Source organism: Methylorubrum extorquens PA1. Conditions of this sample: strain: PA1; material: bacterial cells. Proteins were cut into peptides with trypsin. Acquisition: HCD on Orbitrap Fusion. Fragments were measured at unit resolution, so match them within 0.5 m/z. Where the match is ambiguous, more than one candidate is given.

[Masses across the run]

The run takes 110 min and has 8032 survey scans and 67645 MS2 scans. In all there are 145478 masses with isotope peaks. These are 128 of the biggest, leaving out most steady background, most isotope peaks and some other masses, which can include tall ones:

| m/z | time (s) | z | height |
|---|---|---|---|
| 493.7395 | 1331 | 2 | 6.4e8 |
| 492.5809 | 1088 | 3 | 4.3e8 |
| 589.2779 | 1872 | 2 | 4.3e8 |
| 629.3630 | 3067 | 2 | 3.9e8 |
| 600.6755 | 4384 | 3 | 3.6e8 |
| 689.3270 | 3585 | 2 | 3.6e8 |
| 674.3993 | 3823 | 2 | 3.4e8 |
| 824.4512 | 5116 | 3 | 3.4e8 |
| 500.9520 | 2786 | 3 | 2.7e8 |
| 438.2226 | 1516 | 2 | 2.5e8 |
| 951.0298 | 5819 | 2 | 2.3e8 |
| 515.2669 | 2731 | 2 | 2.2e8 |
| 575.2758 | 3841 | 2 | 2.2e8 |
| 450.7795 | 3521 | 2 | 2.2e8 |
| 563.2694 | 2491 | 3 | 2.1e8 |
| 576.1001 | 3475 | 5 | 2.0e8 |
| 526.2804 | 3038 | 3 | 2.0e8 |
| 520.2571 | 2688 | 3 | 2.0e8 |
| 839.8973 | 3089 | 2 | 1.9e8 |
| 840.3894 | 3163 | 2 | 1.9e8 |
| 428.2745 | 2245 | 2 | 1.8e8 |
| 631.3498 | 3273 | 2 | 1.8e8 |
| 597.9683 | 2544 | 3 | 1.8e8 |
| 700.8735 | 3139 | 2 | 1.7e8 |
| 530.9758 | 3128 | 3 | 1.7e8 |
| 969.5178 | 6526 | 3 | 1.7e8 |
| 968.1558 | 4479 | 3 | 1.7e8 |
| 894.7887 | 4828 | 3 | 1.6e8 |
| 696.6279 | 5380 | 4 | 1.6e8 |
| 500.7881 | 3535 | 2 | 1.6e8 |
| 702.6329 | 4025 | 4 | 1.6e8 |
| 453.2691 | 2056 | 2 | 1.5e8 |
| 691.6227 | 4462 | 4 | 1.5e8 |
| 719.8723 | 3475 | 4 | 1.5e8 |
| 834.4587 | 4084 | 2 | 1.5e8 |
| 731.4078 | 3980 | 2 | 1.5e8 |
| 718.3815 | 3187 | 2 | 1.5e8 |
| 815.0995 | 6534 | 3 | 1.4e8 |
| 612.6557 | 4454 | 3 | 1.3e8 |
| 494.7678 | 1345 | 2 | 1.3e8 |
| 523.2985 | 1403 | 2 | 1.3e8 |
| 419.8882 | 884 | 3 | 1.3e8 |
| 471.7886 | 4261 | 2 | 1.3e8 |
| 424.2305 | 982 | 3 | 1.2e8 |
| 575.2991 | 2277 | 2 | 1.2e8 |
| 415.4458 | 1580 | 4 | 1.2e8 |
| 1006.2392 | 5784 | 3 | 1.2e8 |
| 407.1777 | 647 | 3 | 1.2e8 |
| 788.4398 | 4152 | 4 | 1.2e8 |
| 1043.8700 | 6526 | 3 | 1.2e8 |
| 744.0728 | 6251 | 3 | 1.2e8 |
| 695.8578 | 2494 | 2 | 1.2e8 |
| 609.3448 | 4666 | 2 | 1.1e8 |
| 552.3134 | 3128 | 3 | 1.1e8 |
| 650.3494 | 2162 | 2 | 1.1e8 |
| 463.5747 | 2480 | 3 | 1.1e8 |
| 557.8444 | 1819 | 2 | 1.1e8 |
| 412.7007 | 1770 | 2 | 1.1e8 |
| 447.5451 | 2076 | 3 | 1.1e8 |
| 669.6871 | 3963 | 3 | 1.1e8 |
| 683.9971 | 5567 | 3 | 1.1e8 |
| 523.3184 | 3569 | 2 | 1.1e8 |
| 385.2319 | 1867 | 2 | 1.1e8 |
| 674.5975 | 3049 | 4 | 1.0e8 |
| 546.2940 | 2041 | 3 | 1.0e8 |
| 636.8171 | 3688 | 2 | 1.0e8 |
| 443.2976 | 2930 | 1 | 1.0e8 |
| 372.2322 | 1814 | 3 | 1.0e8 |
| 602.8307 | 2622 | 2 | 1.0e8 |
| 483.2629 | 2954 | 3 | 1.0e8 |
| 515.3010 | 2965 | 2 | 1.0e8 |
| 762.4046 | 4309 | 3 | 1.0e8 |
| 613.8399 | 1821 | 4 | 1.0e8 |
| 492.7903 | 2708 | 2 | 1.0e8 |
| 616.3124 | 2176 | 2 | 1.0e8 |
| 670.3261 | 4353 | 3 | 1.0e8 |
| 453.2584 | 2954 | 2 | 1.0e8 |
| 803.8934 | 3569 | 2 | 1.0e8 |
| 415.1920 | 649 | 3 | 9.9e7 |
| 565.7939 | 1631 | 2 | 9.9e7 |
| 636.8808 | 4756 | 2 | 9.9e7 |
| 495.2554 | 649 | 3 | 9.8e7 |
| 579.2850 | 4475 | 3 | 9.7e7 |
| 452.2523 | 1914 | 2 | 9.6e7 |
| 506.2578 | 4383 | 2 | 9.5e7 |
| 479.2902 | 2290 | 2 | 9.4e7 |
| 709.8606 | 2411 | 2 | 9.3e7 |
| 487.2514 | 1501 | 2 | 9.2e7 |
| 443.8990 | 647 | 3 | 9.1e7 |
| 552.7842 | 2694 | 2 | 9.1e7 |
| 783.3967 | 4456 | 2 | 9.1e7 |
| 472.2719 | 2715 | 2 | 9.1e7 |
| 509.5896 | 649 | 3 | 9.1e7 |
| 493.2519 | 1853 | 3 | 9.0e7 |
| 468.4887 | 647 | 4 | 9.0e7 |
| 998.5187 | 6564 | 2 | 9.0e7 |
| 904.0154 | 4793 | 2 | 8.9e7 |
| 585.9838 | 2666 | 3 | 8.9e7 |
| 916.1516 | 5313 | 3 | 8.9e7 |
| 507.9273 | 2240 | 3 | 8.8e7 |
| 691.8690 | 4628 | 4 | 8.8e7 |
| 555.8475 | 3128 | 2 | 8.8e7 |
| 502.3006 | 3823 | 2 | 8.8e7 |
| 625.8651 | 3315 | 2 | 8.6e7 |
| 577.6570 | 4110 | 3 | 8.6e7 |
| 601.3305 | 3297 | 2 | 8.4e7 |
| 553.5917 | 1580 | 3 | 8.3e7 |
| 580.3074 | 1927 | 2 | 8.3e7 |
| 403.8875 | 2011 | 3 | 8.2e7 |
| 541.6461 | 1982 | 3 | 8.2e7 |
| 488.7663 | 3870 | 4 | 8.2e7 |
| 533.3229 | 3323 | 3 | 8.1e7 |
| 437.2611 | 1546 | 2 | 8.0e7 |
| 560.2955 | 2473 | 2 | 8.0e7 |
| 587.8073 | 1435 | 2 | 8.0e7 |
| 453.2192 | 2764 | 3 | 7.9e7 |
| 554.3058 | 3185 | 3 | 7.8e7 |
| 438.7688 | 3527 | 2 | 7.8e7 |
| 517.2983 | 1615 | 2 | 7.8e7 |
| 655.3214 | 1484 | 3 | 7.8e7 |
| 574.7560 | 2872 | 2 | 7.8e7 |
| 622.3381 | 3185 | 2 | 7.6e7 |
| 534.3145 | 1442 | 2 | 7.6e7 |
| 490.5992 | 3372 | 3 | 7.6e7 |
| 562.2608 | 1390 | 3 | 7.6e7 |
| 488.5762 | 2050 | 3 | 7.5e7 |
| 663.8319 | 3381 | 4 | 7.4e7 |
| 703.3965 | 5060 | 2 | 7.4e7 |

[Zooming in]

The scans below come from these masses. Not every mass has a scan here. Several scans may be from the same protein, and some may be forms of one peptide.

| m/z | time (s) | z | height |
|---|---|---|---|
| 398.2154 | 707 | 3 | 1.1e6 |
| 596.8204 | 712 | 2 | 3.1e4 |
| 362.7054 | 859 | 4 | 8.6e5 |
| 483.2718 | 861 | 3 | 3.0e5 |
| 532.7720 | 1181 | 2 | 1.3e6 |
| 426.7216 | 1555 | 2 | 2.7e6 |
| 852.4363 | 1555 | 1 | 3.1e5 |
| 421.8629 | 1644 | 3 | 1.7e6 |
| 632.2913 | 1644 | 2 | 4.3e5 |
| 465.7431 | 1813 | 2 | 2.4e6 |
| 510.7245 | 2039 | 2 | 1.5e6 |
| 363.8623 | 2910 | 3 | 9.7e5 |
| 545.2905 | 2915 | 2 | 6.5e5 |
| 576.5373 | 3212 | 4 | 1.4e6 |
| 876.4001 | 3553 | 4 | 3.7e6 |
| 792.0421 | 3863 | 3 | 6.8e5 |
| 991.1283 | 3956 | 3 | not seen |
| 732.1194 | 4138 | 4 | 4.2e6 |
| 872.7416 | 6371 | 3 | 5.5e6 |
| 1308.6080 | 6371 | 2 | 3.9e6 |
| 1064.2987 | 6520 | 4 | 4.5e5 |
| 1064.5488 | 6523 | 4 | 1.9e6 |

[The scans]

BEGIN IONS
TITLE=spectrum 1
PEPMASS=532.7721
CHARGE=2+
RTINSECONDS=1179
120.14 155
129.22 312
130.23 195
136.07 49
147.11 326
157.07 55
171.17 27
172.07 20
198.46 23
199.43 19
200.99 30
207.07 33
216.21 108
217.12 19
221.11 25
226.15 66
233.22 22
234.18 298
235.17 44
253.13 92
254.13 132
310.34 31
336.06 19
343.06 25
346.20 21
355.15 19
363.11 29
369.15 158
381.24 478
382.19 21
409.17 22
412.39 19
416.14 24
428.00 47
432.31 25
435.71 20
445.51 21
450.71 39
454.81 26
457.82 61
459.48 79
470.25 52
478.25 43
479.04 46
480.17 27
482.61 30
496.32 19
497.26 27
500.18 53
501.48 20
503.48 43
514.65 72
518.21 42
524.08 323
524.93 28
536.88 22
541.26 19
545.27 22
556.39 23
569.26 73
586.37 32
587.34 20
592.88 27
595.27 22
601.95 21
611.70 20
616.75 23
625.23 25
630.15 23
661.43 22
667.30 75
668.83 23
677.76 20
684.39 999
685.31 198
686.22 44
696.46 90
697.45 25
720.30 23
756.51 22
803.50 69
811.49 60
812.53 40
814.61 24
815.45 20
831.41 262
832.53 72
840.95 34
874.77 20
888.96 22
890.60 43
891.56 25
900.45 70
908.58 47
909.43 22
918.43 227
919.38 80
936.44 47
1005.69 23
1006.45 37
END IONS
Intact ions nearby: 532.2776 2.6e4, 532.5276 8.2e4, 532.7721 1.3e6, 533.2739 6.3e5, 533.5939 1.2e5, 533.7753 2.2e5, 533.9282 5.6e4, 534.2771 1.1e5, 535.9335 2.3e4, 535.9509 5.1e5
Interpretation: RPDTVDFSK
Assignment confidence: 99%
Protein: Amidinotransferase (gatm, A0A1S1P0T0, Methylorubrum extorquens)
Matched peaks:
immonium F 120.14
a1 129.22
y1 147.11
y2-H2O 216.21
a2 226.15
y2 234.18
b2 254.13
b3 369.15
y3 381.24
y3 iso1 382.19
b4 470.25
y4-H2O 478.25
parent-H2O++ 524.08
b5 569.26
y5 595.27
b6-NH3 667.30
b6 684.39
b6 iso1 685.31
y6 696.46
y6 iso1 697.45
y7 811.49
y7 iso1 812.53
b7 831.41
b7 iso1 832.53
b8-H2O 900.45
b8 918.43
b8 iso1 919.38

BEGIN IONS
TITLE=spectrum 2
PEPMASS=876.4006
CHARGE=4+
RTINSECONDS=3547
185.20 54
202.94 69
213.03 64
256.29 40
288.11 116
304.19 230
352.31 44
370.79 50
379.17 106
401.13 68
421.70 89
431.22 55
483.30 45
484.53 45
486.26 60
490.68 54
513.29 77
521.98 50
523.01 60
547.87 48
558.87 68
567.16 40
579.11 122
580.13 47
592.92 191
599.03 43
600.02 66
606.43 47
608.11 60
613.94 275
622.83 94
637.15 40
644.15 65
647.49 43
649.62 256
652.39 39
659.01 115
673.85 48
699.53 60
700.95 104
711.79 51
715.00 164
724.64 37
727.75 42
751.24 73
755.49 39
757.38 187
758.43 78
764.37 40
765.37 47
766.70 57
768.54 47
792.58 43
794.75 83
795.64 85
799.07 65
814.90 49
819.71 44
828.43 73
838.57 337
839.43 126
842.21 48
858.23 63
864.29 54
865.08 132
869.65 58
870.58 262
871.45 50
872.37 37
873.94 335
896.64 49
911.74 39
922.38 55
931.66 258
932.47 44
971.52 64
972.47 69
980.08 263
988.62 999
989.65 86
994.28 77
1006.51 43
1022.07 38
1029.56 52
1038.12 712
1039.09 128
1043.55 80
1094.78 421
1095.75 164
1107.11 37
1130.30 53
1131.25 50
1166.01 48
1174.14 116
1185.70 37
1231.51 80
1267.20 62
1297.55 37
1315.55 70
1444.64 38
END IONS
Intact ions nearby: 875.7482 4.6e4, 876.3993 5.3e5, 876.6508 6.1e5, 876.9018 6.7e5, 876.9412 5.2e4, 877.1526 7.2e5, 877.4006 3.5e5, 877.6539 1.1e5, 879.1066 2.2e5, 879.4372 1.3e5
Interpretation: MDREPQITADSALVNDASSTGFSQGYEGRDER
Assignment confidence: 99%
Protein: Amidinotransferase (gatm, A0A1S1P0T0, Methylorubrum extorquens)
Matched peaks:
y4++ 288.11
y2 304.19
b6++ 379.17
b10++ 579.11
b11++ 622.83
y12++ 700.95
b13++ 715.00
b6 757.38
b6 iso1 758.43
y14++ 794.75
y15++ 838.57
y16-H2O++ 865.08
y16++ 873.94
y17++ 931.66
b8 971.52
y18++ 988.62
y19++ 1038.12
y20++ 1094.78
b12 1315.55

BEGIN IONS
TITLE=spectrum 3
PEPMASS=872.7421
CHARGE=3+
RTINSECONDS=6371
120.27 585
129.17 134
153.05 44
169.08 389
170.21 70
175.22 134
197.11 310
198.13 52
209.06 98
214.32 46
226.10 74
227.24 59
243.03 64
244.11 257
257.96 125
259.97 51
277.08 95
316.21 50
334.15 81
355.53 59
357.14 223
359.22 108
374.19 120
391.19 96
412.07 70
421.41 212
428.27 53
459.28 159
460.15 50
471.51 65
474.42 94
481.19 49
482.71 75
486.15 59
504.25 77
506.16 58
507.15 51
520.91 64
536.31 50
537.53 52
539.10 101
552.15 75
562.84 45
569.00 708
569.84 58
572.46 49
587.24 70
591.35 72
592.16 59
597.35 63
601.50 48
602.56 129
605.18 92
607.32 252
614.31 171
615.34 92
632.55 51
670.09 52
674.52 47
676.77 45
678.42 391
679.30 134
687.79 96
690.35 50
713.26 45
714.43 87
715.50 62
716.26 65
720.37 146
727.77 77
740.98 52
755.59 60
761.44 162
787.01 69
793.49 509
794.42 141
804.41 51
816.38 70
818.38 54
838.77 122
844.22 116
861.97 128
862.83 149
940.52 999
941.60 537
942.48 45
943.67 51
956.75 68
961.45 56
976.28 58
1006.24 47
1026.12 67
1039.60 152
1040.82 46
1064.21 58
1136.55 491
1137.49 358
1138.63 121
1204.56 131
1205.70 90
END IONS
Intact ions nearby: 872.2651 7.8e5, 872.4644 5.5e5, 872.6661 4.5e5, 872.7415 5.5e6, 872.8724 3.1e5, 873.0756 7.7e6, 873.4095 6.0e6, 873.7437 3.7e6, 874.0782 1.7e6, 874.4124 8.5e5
Interpretation: AGEPMQFTVNEFEPVFDAADFVR
Assignment confidence: 99%
Protein: Amidinotransferase (gatm, A0A1S1P0T0, Methylorubrum extorquens)
Matched peaks:
immonium F 120.27
b2 129.17
y1 175.22
y3 421.41
y4 536.31
y10++ 569.00
b6-NH3 597.35
y5 607.32
b6 614.31
b6 iso1 615.34
y6 678.42
y6 iso1 679.30
b13++ 740.98
b7 761.44
y7 793.49
y7 iso1 794.42
y8 940.52
y8 iso1 941.60
y9 1039.60
y10 1136.55
y10 iso1 1137.49
b11 1204.56
b11 iso1 1205.70

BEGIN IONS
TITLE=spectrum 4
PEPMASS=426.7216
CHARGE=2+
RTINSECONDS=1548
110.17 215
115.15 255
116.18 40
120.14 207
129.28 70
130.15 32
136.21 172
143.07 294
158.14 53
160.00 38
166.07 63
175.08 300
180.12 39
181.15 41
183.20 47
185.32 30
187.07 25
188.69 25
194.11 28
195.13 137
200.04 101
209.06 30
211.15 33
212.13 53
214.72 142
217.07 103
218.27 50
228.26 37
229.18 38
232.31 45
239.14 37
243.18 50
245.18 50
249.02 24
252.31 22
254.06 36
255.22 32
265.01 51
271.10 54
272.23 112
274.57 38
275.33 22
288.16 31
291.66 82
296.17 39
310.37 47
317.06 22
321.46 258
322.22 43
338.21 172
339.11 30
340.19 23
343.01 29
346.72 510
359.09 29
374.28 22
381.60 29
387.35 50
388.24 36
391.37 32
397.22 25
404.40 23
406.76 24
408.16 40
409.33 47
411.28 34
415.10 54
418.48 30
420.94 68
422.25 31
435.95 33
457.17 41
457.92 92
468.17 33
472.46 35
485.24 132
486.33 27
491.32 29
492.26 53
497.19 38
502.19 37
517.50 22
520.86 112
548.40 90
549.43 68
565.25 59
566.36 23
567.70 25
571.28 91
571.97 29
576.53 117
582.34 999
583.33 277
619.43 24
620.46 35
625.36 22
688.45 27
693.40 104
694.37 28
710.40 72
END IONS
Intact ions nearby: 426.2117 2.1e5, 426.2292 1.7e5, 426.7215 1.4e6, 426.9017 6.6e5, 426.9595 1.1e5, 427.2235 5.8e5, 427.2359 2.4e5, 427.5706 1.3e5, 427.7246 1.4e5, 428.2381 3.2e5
Interpretation: AAQPFYR
Assignment confidence: 99%
Protein: Amidinotransferase (gatm, A0A1S1P0T0, Methylorubrum extorquens)
Matched peaks:
a2 115.15
immonium F 120.14
immonium Y 136.21
b2 143.07
y1-NH3 158.14
y1 175.08
a3 243.18
b3 271.10
y4++ 291.66
y2 338.21
y3 485.24
y3 iso1 486.33
y4 582.34
y4 iso1 583.33
y5 710.40

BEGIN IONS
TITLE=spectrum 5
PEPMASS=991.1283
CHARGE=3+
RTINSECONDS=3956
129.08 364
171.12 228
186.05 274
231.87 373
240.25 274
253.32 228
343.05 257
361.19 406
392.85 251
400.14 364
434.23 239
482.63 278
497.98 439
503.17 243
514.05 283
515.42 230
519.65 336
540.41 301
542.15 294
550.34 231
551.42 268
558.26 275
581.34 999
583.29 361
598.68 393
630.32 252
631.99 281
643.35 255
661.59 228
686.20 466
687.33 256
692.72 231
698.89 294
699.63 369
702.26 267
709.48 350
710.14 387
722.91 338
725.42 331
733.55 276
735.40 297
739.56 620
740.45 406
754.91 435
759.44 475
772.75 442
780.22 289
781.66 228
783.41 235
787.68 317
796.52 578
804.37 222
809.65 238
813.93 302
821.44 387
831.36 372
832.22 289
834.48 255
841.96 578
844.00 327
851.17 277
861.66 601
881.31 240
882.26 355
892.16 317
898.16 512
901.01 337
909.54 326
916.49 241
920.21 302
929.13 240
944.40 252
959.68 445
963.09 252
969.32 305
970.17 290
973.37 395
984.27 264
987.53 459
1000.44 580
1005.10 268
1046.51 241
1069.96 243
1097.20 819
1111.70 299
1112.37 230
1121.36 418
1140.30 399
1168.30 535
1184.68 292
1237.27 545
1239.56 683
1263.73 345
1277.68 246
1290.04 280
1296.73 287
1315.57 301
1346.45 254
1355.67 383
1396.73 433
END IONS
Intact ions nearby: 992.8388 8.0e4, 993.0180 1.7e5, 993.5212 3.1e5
Interpretation: DREPQITADSALVNDASSTGFSQGYEGR
Assignment confidence: 99%
Protein: Amidinotransferase (gatm, A0A1S1P0T0, Methylorubrum extorquens)
Matched peaks:
y3 361.19
b9++ 514.05
y10++ 551.42
y5 581.34
b13++ 698.89
y6 709.48
y7 796.52
b15-H2O++ 804.37
y19++ 973.37
y9 1000.44
b11 1184.68
b13 1396.73

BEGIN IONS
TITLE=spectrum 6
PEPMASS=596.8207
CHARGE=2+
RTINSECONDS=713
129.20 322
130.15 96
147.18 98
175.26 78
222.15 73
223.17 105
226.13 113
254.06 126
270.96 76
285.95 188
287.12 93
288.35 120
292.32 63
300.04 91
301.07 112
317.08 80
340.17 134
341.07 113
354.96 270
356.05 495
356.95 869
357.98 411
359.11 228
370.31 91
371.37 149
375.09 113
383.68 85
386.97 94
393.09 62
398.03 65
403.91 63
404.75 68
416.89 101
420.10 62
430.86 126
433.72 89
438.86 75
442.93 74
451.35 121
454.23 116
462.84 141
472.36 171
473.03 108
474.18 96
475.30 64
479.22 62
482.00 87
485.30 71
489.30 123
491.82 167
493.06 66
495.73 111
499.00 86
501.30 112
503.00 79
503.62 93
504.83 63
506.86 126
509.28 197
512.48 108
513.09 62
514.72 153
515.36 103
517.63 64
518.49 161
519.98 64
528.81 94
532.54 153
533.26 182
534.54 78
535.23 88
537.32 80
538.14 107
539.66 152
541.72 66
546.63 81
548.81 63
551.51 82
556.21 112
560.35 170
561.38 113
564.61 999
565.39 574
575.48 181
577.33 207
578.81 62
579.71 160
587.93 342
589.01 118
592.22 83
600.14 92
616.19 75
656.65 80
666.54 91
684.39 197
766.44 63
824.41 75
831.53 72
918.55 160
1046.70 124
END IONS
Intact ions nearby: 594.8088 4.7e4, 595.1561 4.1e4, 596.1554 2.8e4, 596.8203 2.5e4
Compared with scan 1, the neutral mass is about 128.10 Da heavier. The peaks in common include that scan's b2, b6, b7, b8 and y1. Shifted by that mass: that scan's y3 to 509.28 (y4 here), y6 to 824.41 (y7 here).
Interpretation: RPDTVDFSKK
Assignment confidence: 95%
Protein: Amidinotransferase (gatm, A0A1S1P0T0, Methylorubrum extorquens)
Matched peaks:
a1 129.20
y1 147.18
a2 226.13
b2 254.06
y4 509.28
parent-H2O++ 587.93
b6 684.39
y7 824.41
b7 831.53
b8 918.55
b9 1046.70

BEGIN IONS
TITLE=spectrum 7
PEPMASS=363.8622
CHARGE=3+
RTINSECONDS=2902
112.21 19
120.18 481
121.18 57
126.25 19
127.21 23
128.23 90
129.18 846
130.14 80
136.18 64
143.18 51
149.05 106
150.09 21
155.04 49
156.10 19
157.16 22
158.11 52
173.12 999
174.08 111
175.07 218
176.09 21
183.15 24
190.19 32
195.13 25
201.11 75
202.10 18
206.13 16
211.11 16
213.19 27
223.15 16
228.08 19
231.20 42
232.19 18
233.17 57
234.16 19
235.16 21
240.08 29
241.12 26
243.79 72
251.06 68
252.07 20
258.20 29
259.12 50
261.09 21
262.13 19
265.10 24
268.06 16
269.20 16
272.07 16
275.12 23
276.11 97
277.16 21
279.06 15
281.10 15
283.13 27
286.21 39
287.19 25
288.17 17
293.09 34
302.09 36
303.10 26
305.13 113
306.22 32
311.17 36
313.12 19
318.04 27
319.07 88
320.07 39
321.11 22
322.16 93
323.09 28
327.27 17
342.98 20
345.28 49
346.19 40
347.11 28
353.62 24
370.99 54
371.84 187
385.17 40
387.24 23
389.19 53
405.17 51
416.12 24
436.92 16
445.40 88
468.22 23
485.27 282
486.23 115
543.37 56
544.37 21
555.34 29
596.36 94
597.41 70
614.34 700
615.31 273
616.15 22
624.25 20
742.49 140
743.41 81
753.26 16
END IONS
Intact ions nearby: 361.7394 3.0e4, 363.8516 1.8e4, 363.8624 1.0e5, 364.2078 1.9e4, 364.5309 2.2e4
Interpretation: SLFKEYFR
Assignment confidence: 99%
Protein: Amidinotransferase (gatm, A0A1S1P0T0, Methylorubrum extorquens)
Matched peaks:
immonium F 120.18
immonium Y 136.18
y1-H2O 157.16
a2 173.12
y1 175.07
b2-H2O 183.15
b2 201.11
y2-NH3 305.13
y2 322.16
y5++ 371.84
y6++ 445.40
y3 485.27
y3 iso1 486.23
y4 614.34
y4 iso1 615.31
y5 742.49
y5 iso1 743.41

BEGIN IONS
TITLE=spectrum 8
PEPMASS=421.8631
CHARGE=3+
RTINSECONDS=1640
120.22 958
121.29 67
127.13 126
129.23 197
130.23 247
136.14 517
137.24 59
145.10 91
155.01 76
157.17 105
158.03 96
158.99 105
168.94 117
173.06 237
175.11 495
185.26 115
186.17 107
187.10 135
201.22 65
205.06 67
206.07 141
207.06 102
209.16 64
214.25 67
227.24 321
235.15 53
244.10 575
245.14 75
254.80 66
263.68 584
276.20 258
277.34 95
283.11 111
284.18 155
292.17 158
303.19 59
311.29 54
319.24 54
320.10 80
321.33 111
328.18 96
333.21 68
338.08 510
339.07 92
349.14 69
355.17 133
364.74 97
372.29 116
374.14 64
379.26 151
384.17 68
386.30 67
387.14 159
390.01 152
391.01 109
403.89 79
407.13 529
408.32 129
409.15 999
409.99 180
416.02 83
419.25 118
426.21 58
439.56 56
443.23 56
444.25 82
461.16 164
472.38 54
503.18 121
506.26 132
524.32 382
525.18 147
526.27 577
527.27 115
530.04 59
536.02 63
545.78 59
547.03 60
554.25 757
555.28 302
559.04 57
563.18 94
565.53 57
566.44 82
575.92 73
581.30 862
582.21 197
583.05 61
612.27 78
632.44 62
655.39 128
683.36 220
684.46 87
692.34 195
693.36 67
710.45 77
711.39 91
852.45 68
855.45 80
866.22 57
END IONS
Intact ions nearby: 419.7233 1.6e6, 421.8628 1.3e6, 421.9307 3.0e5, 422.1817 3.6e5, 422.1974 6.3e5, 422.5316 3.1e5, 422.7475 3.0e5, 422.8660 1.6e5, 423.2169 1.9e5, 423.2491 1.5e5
Interpretation: SRYFEGDAYR
Assignment confidence: 99%
Protein: Amidinotransferase (gatm, A0A1S1P0T0, Methylorubrum extorquens)
Matched peaks:
immonium F 120.22
immonium Y 136.14
y1 175.11
b2 244.10
y2-H2O 320.10
y2 338.08
a3 379.26
b3 407.13
b3 iso1 408.32
y3 409.15
y3 iso1 409.99
parent-H2O+++ 416.02
y4-H2O 506.26
y4 524.32
y4 iso1 525.18
b4 554.25
b4 iso1 555.28
y5 581.30
y5 iso1 582.21
b5 683.36
b5 iso1 684.46
y6 710.45
b7 855.45

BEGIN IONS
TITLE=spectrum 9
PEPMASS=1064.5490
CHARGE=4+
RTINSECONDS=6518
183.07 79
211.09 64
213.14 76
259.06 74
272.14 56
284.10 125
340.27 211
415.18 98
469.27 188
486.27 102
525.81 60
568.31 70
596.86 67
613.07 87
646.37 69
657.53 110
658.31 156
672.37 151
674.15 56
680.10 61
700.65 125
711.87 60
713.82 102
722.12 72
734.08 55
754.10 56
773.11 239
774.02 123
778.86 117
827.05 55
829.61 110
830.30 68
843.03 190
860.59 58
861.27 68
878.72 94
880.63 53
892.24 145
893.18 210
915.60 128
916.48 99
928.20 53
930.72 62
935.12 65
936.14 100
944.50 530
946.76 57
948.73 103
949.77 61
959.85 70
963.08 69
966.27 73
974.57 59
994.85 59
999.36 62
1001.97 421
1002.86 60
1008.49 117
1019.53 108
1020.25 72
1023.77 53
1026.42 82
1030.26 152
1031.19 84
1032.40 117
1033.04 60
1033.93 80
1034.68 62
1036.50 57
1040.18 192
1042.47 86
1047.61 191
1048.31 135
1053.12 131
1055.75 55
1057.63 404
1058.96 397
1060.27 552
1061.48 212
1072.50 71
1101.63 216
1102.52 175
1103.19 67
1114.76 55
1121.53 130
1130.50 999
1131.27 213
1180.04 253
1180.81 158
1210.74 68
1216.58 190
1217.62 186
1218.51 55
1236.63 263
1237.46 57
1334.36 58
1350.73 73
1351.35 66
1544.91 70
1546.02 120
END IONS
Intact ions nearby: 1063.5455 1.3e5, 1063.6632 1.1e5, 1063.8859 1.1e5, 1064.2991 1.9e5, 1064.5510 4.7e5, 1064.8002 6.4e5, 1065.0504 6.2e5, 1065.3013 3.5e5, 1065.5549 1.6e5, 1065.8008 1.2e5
Interpretation: SPVMAWNEWDPLEEVIVGSLDGATIPTHHLTVIFN[+0.9840]LPR
Assignment confidence: 50%
Other contenders: SPVMAWNEWDPLEEVIVGSLDGATIPTHHLTVIFNLPR selected as M+1, probability 30%; SPVMAWN[+0.9840]EWDPLEEVIVGSLDGATIPTHHLTVIFNLPR, probability 5%
Protein: Amidinotransferase (gatm, A0A1S1P0T0, Methylorubrum extorquens)
Matched peaks for the leading candidate:
y2 272.14
b3 284.10
b4 415.18
b5 486.27
b11++ 657.53
b6 672.37
b14++ 843.03
y15++ 880.63
b8 915.60
y18++ 1001.97
y19++ 1058.96
parent-H2O++++ 1060.27
b9 1101.63
b9 iso1 1102.52
y21++ 1130.50
y22++ 1180.04
y10 1210.74
b10 1216.58
y23++ 1236.63
y25++ 1350.73
y13 1546.02

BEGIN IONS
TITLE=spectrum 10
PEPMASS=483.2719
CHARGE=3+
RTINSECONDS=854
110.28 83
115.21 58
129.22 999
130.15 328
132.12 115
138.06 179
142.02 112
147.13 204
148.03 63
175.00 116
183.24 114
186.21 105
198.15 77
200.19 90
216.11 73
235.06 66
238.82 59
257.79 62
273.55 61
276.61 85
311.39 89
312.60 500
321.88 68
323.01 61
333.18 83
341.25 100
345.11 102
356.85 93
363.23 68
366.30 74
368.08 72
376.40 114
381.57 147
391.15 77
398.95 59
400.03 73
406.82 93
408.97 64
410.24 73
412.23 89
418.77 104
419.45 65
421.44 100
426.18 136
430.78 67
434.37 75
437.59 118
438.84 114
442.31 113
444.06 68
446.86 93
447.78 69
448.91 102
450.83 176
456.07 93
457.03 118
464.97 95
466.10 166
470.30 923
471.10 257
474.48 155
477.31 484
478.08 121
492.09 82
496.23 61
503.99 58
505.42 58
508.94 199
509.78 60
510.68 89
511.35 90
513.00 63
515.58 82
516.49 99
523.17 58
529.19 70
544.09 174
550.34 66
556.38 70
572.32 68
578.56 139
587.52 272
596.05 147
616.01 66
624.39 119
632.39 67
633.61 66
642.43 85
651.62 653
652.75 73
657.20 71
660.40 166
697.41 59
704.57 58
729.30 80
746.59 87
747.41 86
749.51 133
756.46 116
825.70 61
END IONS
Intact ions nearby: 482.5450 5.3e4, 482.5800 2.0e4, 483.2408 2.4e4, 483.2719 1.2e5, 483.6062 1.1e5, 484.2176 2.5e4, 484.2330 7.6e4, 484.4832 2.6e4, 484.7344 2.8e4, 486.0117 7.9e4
Interpretation: VRRPDTVDFSKK
Assignment confidence: 99%
Protein: Amidinotransferase (gatm, A0A1S1P0T0, Methylorubrum extorquens)
Matched peaks:
y1 147.13
b5++ or y5++ 312.60
b3 412.23
y8++ or b8++ 470.30
parent-H2O+++ 477.31
b9++ 544.09
b10++ 587.52
y5 or b5 624.39
b11++ 651.62

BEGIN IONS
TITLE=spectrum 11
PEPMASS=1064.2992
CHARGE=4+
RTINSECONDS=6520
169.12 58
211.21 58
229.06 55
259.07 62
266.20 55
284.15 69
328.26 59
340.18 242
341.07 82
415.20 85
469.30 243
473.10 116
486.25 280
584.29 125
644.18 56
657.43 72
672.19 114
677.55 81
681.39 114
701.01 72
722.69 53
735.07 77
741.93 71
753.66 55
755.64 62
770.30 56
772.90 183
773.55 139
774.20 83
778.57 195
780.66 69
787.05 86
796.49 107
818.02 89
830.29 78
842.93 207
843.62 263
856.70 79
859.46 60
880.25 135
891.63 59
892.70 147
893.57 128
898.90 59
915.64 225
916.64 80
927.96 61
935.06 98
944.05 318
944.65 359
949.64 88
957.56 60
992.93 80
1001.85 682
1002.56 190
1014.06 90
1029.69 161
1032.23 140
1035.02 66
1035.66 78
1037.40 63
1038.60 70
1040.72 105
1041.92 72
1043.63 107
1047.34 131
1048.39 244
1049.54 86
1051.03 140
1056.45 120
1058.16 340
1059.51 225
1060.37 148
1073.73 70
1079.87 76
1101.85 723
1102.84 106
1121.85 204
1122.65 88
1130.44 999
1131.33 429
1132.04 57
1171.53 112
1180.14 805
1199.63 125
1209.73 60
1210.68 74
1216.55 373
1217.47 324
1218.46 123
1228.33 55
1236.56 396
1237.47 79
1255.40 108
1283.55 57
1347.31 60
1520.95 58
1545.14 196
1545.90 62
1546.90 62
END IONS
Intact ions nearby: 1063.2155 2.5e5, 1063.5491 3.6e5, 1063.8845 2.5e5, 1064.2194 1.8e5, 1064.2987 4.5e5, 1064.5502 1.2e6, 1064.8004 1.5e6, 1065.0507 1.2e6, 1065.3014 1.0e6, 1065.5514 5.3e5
Interpretation: SPVMAWNEWDPLEEVIVGSLDGATIPTHHLTVIFNLPR
Assignment confidence: 90%
Protein: Amidinotransferase (gatm, A0A1S1P0T0, Methylorubrum extorquens)
Matched peaks:
b4 415.20
b5 486.25
y20+++ 735.07
y22+++ 787.05
y15++ 880.25
b8 915.64
b8 iso1 916.64
y18++ 1001.85
y28+++ 1014.06
y19++ 1058.16
a9 1073.73
y20++ or b9 1101.85
y21++ 1130.44
y22++ 1180.14
b10-NH3 1199.63
y10 1209.73
b10 1216.55
b10 iso1 1217.47
y23++ 1236.56
y13 1545.14

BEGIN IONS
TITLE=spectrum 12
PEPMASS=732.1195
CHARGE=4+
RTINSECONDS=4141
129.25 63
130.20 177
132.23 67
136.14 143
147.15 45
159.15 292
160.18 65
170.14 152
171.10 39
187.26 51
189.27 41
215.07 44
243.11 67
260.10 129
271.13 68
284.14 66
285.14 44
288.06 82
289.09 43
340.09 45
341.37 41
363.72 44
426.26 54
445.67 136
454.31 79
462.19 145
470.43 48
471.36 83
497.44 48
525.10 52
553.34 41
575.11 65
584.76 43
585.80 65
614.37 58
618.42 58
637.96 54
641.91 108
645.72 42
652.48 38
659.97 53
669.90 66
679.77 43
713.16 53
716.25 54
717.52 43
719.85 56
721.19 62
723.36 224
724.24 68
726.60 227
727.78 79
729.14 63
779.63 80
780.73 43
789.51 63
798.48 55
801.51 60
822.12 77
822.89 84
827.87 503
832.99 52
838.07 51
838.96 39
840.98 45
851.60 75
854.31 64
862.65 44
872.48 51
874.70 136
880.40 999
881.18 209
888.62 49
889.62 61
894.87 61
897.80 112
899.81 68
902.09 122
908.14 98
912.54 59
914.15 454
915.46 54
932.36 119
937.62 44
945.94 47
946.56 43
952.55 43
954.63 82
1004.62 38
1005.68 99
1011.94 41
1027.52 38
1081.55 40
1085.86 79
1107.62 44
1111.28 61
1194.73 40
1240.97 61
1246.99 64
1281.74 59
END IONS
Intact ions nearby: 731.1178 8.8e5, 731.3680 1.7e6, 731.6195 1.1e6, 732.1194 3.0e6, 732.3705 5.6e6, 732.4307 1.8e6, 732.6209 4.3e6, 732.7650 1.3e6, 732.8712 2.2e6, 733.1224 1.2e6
Interpretation: WTSAPRPQLTDDLYNYDYRVPNLK
Assignment confidence: 99%
Protein: Amidinotransferase (gatm, A0A1S1P0T0, Methylorubrum extorquens)
Matched peaks:
immonium Y 136.14
y1 147.15
immonium W 159.15
y2 or a2 260.10
b2 288.06
y7++ 445.67
y4 471.36
y11++ 723.36
y6 726.60
y12++ 779.63
b14++ 822.89
y20+++ or y13-H2O++ 827.87
b15++ or y22+++ 880.40
y7 889.62
y23+++ 914.15
y8 1004.62
y10 1281.74

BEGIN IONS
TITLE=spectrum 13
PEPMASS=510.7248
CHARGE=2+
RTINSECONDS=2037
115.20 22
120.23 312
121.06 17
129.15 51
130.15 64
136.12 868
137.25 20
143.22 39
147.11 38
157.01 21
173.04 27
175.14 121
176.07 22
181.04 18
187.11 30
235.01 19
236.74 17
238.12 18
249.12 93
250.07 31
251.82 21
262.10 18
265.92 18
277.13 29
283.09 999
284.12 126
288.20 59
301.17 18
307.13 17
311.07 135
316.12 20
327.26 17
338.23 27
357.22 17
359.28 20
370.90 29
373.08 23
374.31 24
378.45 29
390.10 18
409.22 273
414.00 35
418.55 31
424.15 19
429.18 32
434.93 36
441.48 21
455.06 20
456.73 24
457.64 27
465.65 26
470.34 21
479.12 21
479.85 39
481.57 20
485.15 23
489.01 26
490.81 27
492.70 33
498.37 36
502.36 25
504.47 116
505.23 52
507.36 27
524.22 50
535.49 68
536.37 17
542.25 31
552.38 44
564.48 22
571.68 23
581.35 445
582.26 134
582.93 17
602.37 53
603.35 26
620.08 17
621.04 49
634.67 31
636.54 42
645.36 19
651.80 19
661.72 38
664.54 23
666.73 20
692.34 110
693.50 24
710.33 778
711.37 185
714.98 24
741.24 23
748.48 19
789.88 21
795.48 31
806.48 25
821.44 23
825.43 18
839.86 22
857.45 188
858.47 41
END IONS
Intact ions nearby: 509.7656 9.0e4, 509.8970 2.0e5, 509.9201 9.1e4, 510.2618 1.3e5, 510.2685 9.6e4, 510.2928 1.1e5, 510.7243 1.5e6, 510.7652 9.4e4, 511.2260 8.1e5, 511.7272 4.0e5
Against scan 8, this peptide measures about 243.13 Da lighter. The peaks in common include that scan's y1, y2, y3, y4, y5 and y6. Moved by the same mass: scan 8's b4 to 311.07 (b2 here).
Interpretation: YFEGDAYR
Assignment confidence: 99%
Protein: Amidinotransferase (gatm, A0A1S1P0T0, Methylorubrum extorquens)
Matched peaks:
immonium F 120.23
y1 175.14
a2 283.09
b2 311.07
y2 338.23
y3 409.22
b4-H2O 479.12
y4 524.22
y5 581.35
y5 iso1 582.26
y6-H2O 692.34
y6-H2O iso1 693.50
y6 710.33
y6 iso1 711.37
y7 857.45
y7 iso1 858.47

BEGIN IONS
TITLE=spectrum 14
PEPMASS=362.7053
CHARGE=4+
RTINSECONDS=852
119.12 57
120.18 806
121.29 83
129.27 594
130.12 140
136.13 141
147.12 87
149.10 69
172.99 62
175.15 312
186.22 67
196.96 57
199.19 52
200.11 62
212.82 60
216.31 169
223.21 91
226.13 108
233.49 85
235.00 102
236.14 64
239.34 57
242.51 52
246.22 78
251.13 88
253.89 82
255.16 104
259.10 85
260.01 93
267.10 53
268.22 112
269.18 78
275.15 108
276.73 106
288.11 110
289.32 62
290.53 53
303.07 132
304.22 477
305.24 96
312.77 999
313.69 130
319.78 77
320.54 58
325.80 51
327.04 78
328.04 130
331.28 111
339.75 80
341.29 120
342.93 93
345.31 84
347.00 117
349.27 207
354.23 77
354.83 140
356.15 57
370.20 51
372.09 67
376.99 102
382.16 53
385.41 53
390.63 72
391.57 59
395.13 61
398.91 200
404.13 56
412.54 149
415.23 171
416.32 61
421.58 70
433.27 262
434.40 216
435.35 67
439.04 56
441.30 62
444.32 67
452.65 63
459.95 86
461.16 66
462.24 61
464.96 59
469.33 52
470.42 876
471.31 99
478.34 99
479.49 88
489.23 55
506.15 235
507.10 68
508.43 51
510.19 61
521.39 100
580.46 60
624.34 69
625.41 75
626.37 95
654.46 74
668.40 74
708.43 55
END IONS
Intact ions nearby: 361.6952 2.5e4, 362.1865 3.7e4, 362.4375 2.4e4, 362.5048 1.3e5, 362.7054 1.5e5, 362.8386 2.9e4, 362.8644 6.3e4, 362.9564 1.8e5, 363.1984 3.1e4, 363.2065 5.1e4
Interpretation: VRRPDTVDFSKK
Assignment confidence: 95%
Protein: Amidinotransferase (gatm, A0A1S1P0T0, Methylorubrum extorquens)
Matched peaks:
immonium F 120.18
y1 147.12
b4++ or y4++ 255.16
y2 275.15
b5++ or y5++ 312.77
y8++ or b8++ 470.42

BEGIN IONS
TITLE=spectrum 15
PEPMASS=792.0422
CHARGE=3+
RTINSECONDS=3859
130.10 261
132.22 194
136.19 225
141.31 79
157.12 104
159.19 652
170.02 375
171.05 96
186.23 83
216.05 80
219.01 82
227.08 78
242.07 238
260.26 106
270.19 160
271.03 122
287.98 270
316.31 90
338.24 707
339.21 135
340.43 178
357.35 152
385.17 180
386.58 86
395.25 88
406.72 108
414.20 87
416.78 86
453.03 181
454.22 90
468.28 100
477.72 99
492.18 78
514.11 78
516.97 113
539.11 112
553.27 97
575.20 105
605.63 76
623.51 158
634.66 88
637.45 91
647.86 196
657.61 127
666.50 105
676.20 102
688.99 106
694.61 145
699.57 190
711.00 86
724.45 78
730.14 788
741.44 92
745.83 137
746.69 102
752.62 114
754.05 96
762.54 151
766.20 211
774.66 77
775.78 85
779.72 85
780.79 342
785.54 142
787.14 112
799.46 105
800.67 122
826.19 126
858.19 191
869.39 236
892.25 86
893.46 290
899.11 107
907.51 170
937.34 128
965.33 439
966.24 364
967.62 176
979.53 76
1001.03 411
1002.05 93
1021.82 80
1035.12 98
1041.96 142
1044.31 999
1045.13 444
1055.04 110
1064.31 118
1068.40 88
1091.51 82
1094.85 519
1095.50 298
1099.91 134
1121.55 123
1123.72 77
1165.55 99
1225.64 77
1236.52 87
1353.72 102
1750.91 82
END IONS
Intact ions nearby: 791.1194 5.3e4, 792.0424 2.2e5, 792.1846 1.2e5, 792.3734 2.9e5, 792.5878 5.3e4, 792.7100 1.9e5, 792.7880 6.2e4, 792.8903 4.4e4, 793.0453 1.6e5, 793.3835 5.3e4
Compared with scan 12, the neutral mass is about 551.34 Da lighter. Recurring here: that scan's b2. Shifted by that mass, divided by the ion's charge: scan 12's y7 to 338.24 (y2 here), y7++ to 170.02 (y2++ here), y8 to 453.03 (y3 here), y10 to 730.14 (y5 here).
Interpretation: WTSAPRPQLTDDLYNYDYR
Assignment confidence: 99%
Protein: Amidinotransferase (gatm, A0A1S1P0T0, Methylorubrum extorquens)
Matched peaks:
immonium Y 136.19
y1-H2O 157.12
immonium W 159.19
y2++ 170.02
y3++ 227.08
b2 287.98
y2 338.24
y3 453.03
y5 730.14
b13++ 741.44
y12-H2O++ 780.79
y6 893.46
y14-H2O++ or b8-NH3 907.51
y15++ 965.33
y17++ 1044.31
b18-H2O++ 1091.51
y18++ 1094.85
y8 1121.55
a11 1225.64
y9 1236.52

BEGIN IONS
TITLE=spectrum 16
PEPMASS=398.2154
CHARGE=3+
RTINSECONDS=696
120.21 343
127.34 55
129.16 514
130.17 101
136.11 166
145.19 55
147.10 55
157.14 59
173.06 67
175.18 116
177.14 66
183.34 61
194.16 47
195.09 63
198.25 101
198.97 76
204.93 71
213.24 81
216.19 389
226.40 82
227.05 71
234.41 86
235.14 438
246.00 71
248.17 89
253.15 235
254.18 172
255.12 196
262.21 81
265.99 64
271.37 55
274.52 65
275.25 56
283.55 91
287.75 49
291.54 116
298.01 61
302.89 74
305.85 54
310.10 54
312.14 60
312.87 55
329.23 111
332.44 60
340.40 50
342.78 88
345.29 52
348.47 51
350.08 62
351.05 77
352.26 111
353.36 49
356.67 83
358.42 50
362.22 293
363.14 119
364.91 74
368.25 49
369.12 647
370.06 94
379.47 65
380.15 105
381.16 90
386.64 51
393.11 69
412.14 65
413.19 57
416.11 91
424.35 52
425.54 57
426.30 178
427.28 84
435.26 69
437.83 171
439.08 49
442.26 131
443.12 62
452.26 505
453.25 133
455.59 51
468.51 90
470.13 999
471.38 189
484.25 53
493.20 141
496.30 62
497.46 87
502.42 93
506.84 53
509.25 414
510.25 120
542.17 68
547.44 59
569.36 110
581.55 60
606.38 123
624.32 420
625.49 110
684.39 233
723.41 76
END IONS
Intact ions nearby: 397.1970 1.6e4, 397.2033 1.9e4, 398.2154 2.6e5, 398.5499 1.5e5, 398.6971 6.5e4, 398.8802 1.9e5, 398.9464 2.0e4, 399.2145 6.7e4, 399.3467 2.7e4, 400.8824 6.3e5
The same neutral mass as scan 6, at another charge and at about the same time. Shared peaks include scan 6's b6, y1 and y4.
Interpretation: RPDTVDFSKK
Assignment confidence: 99%
Protein: Amidinotransferase (gatm, A0A1S1P0T0, Methylorubrum extorquens)
Matched peaks:
immonium F 120.21
a1 or y1-H2O 129.16
y1 147.10
y4++ 255.12
y2 275.25
b6++ 342.78
y3 362.22
b3 369.12
b3 iso1 370.06
b7++ 416.11
a4 442.26
b4-H2O 452.26
b4-H2O iso1 453.25
b4 or y8++ 470.13
y4 509.25
y4 iso1 510.25
b5 569.36
y5 624.32
y5 iso1 625.49
b6 684.39
y6 723.41

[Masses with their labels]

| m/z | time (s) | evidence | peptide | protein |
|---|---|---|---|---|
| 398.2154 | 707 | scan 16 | RPDTVDFSKK | gatm |
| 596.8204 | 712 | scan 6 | RPDTVDFSKK | gatm |
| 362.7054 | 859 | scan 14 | VRRPDTVDFSKK | gatm |
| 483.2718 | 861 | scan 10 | VRRPDTVDFSKK | gatm |
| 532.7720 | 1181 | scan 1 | RPDTVDFSK | gatm |
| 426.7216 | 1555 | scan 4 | AAQPFYR | gatm |
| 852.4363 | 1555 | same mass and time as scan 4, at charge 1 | AAQPFYR | gatm |
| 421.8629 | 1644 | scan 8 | SRYFEGDAYR | gatm |
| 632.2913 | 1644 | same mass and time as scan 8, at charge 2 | SRYFEGDAYR | gatm |
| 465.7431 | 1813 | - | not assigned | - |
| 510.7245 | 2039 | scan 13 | YFEGDAYR | gatm |
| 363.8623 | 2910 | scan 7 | SLFKEYFR | gatm |
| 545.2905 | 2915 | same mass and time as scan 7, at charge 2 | SLFKEYFR | gatm |
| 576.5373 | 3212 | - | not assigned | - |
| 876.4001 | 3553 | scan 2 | MDREPQITADSALVNDASSTGFSQGYEGRDER | gatm |
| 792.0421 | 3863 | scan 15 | WTSAPRPQLTDDLYNYDYR | gatm |
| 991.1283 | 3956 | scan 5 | DREPQITADSALVNDASSTGFSQGYEGR | gatm |
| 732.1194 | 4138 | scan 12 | WTSAPRPQLTDDLYNYDYRVPNLK | gatm |
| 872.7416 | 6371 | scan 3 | AGEPMQFTVNEFEPVFDAADFVR | gatm |
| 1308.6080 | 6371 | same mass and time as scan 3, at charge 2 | AGEPMQFTVNEFEPVFDAADFVR | gatm |
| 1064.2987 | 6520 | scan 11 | SPVMAWNEWDPLEEVIVGSLDGATIPTHHLTVIFNLPR | gatm |
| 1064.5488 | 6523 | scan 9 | SPVMAWNEWDPLEEVIVGSLDGATIPTHHLTVIFN[+0.9840]LPR (uncertain) | gatm |

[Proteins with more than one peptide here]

- Scans 1, 2, 3, 4, 5, 6, 7, 8, 9, 10, 11, 12, 13, 14, 15 and 16: 13 peptides of Amidinotransferase (gatm, A0A1S1P0T0, Methylorubrum extorquens). These scans cover residues 1-32, 41-85, 118-129, 165-182 and 187-233 of its 397 residues.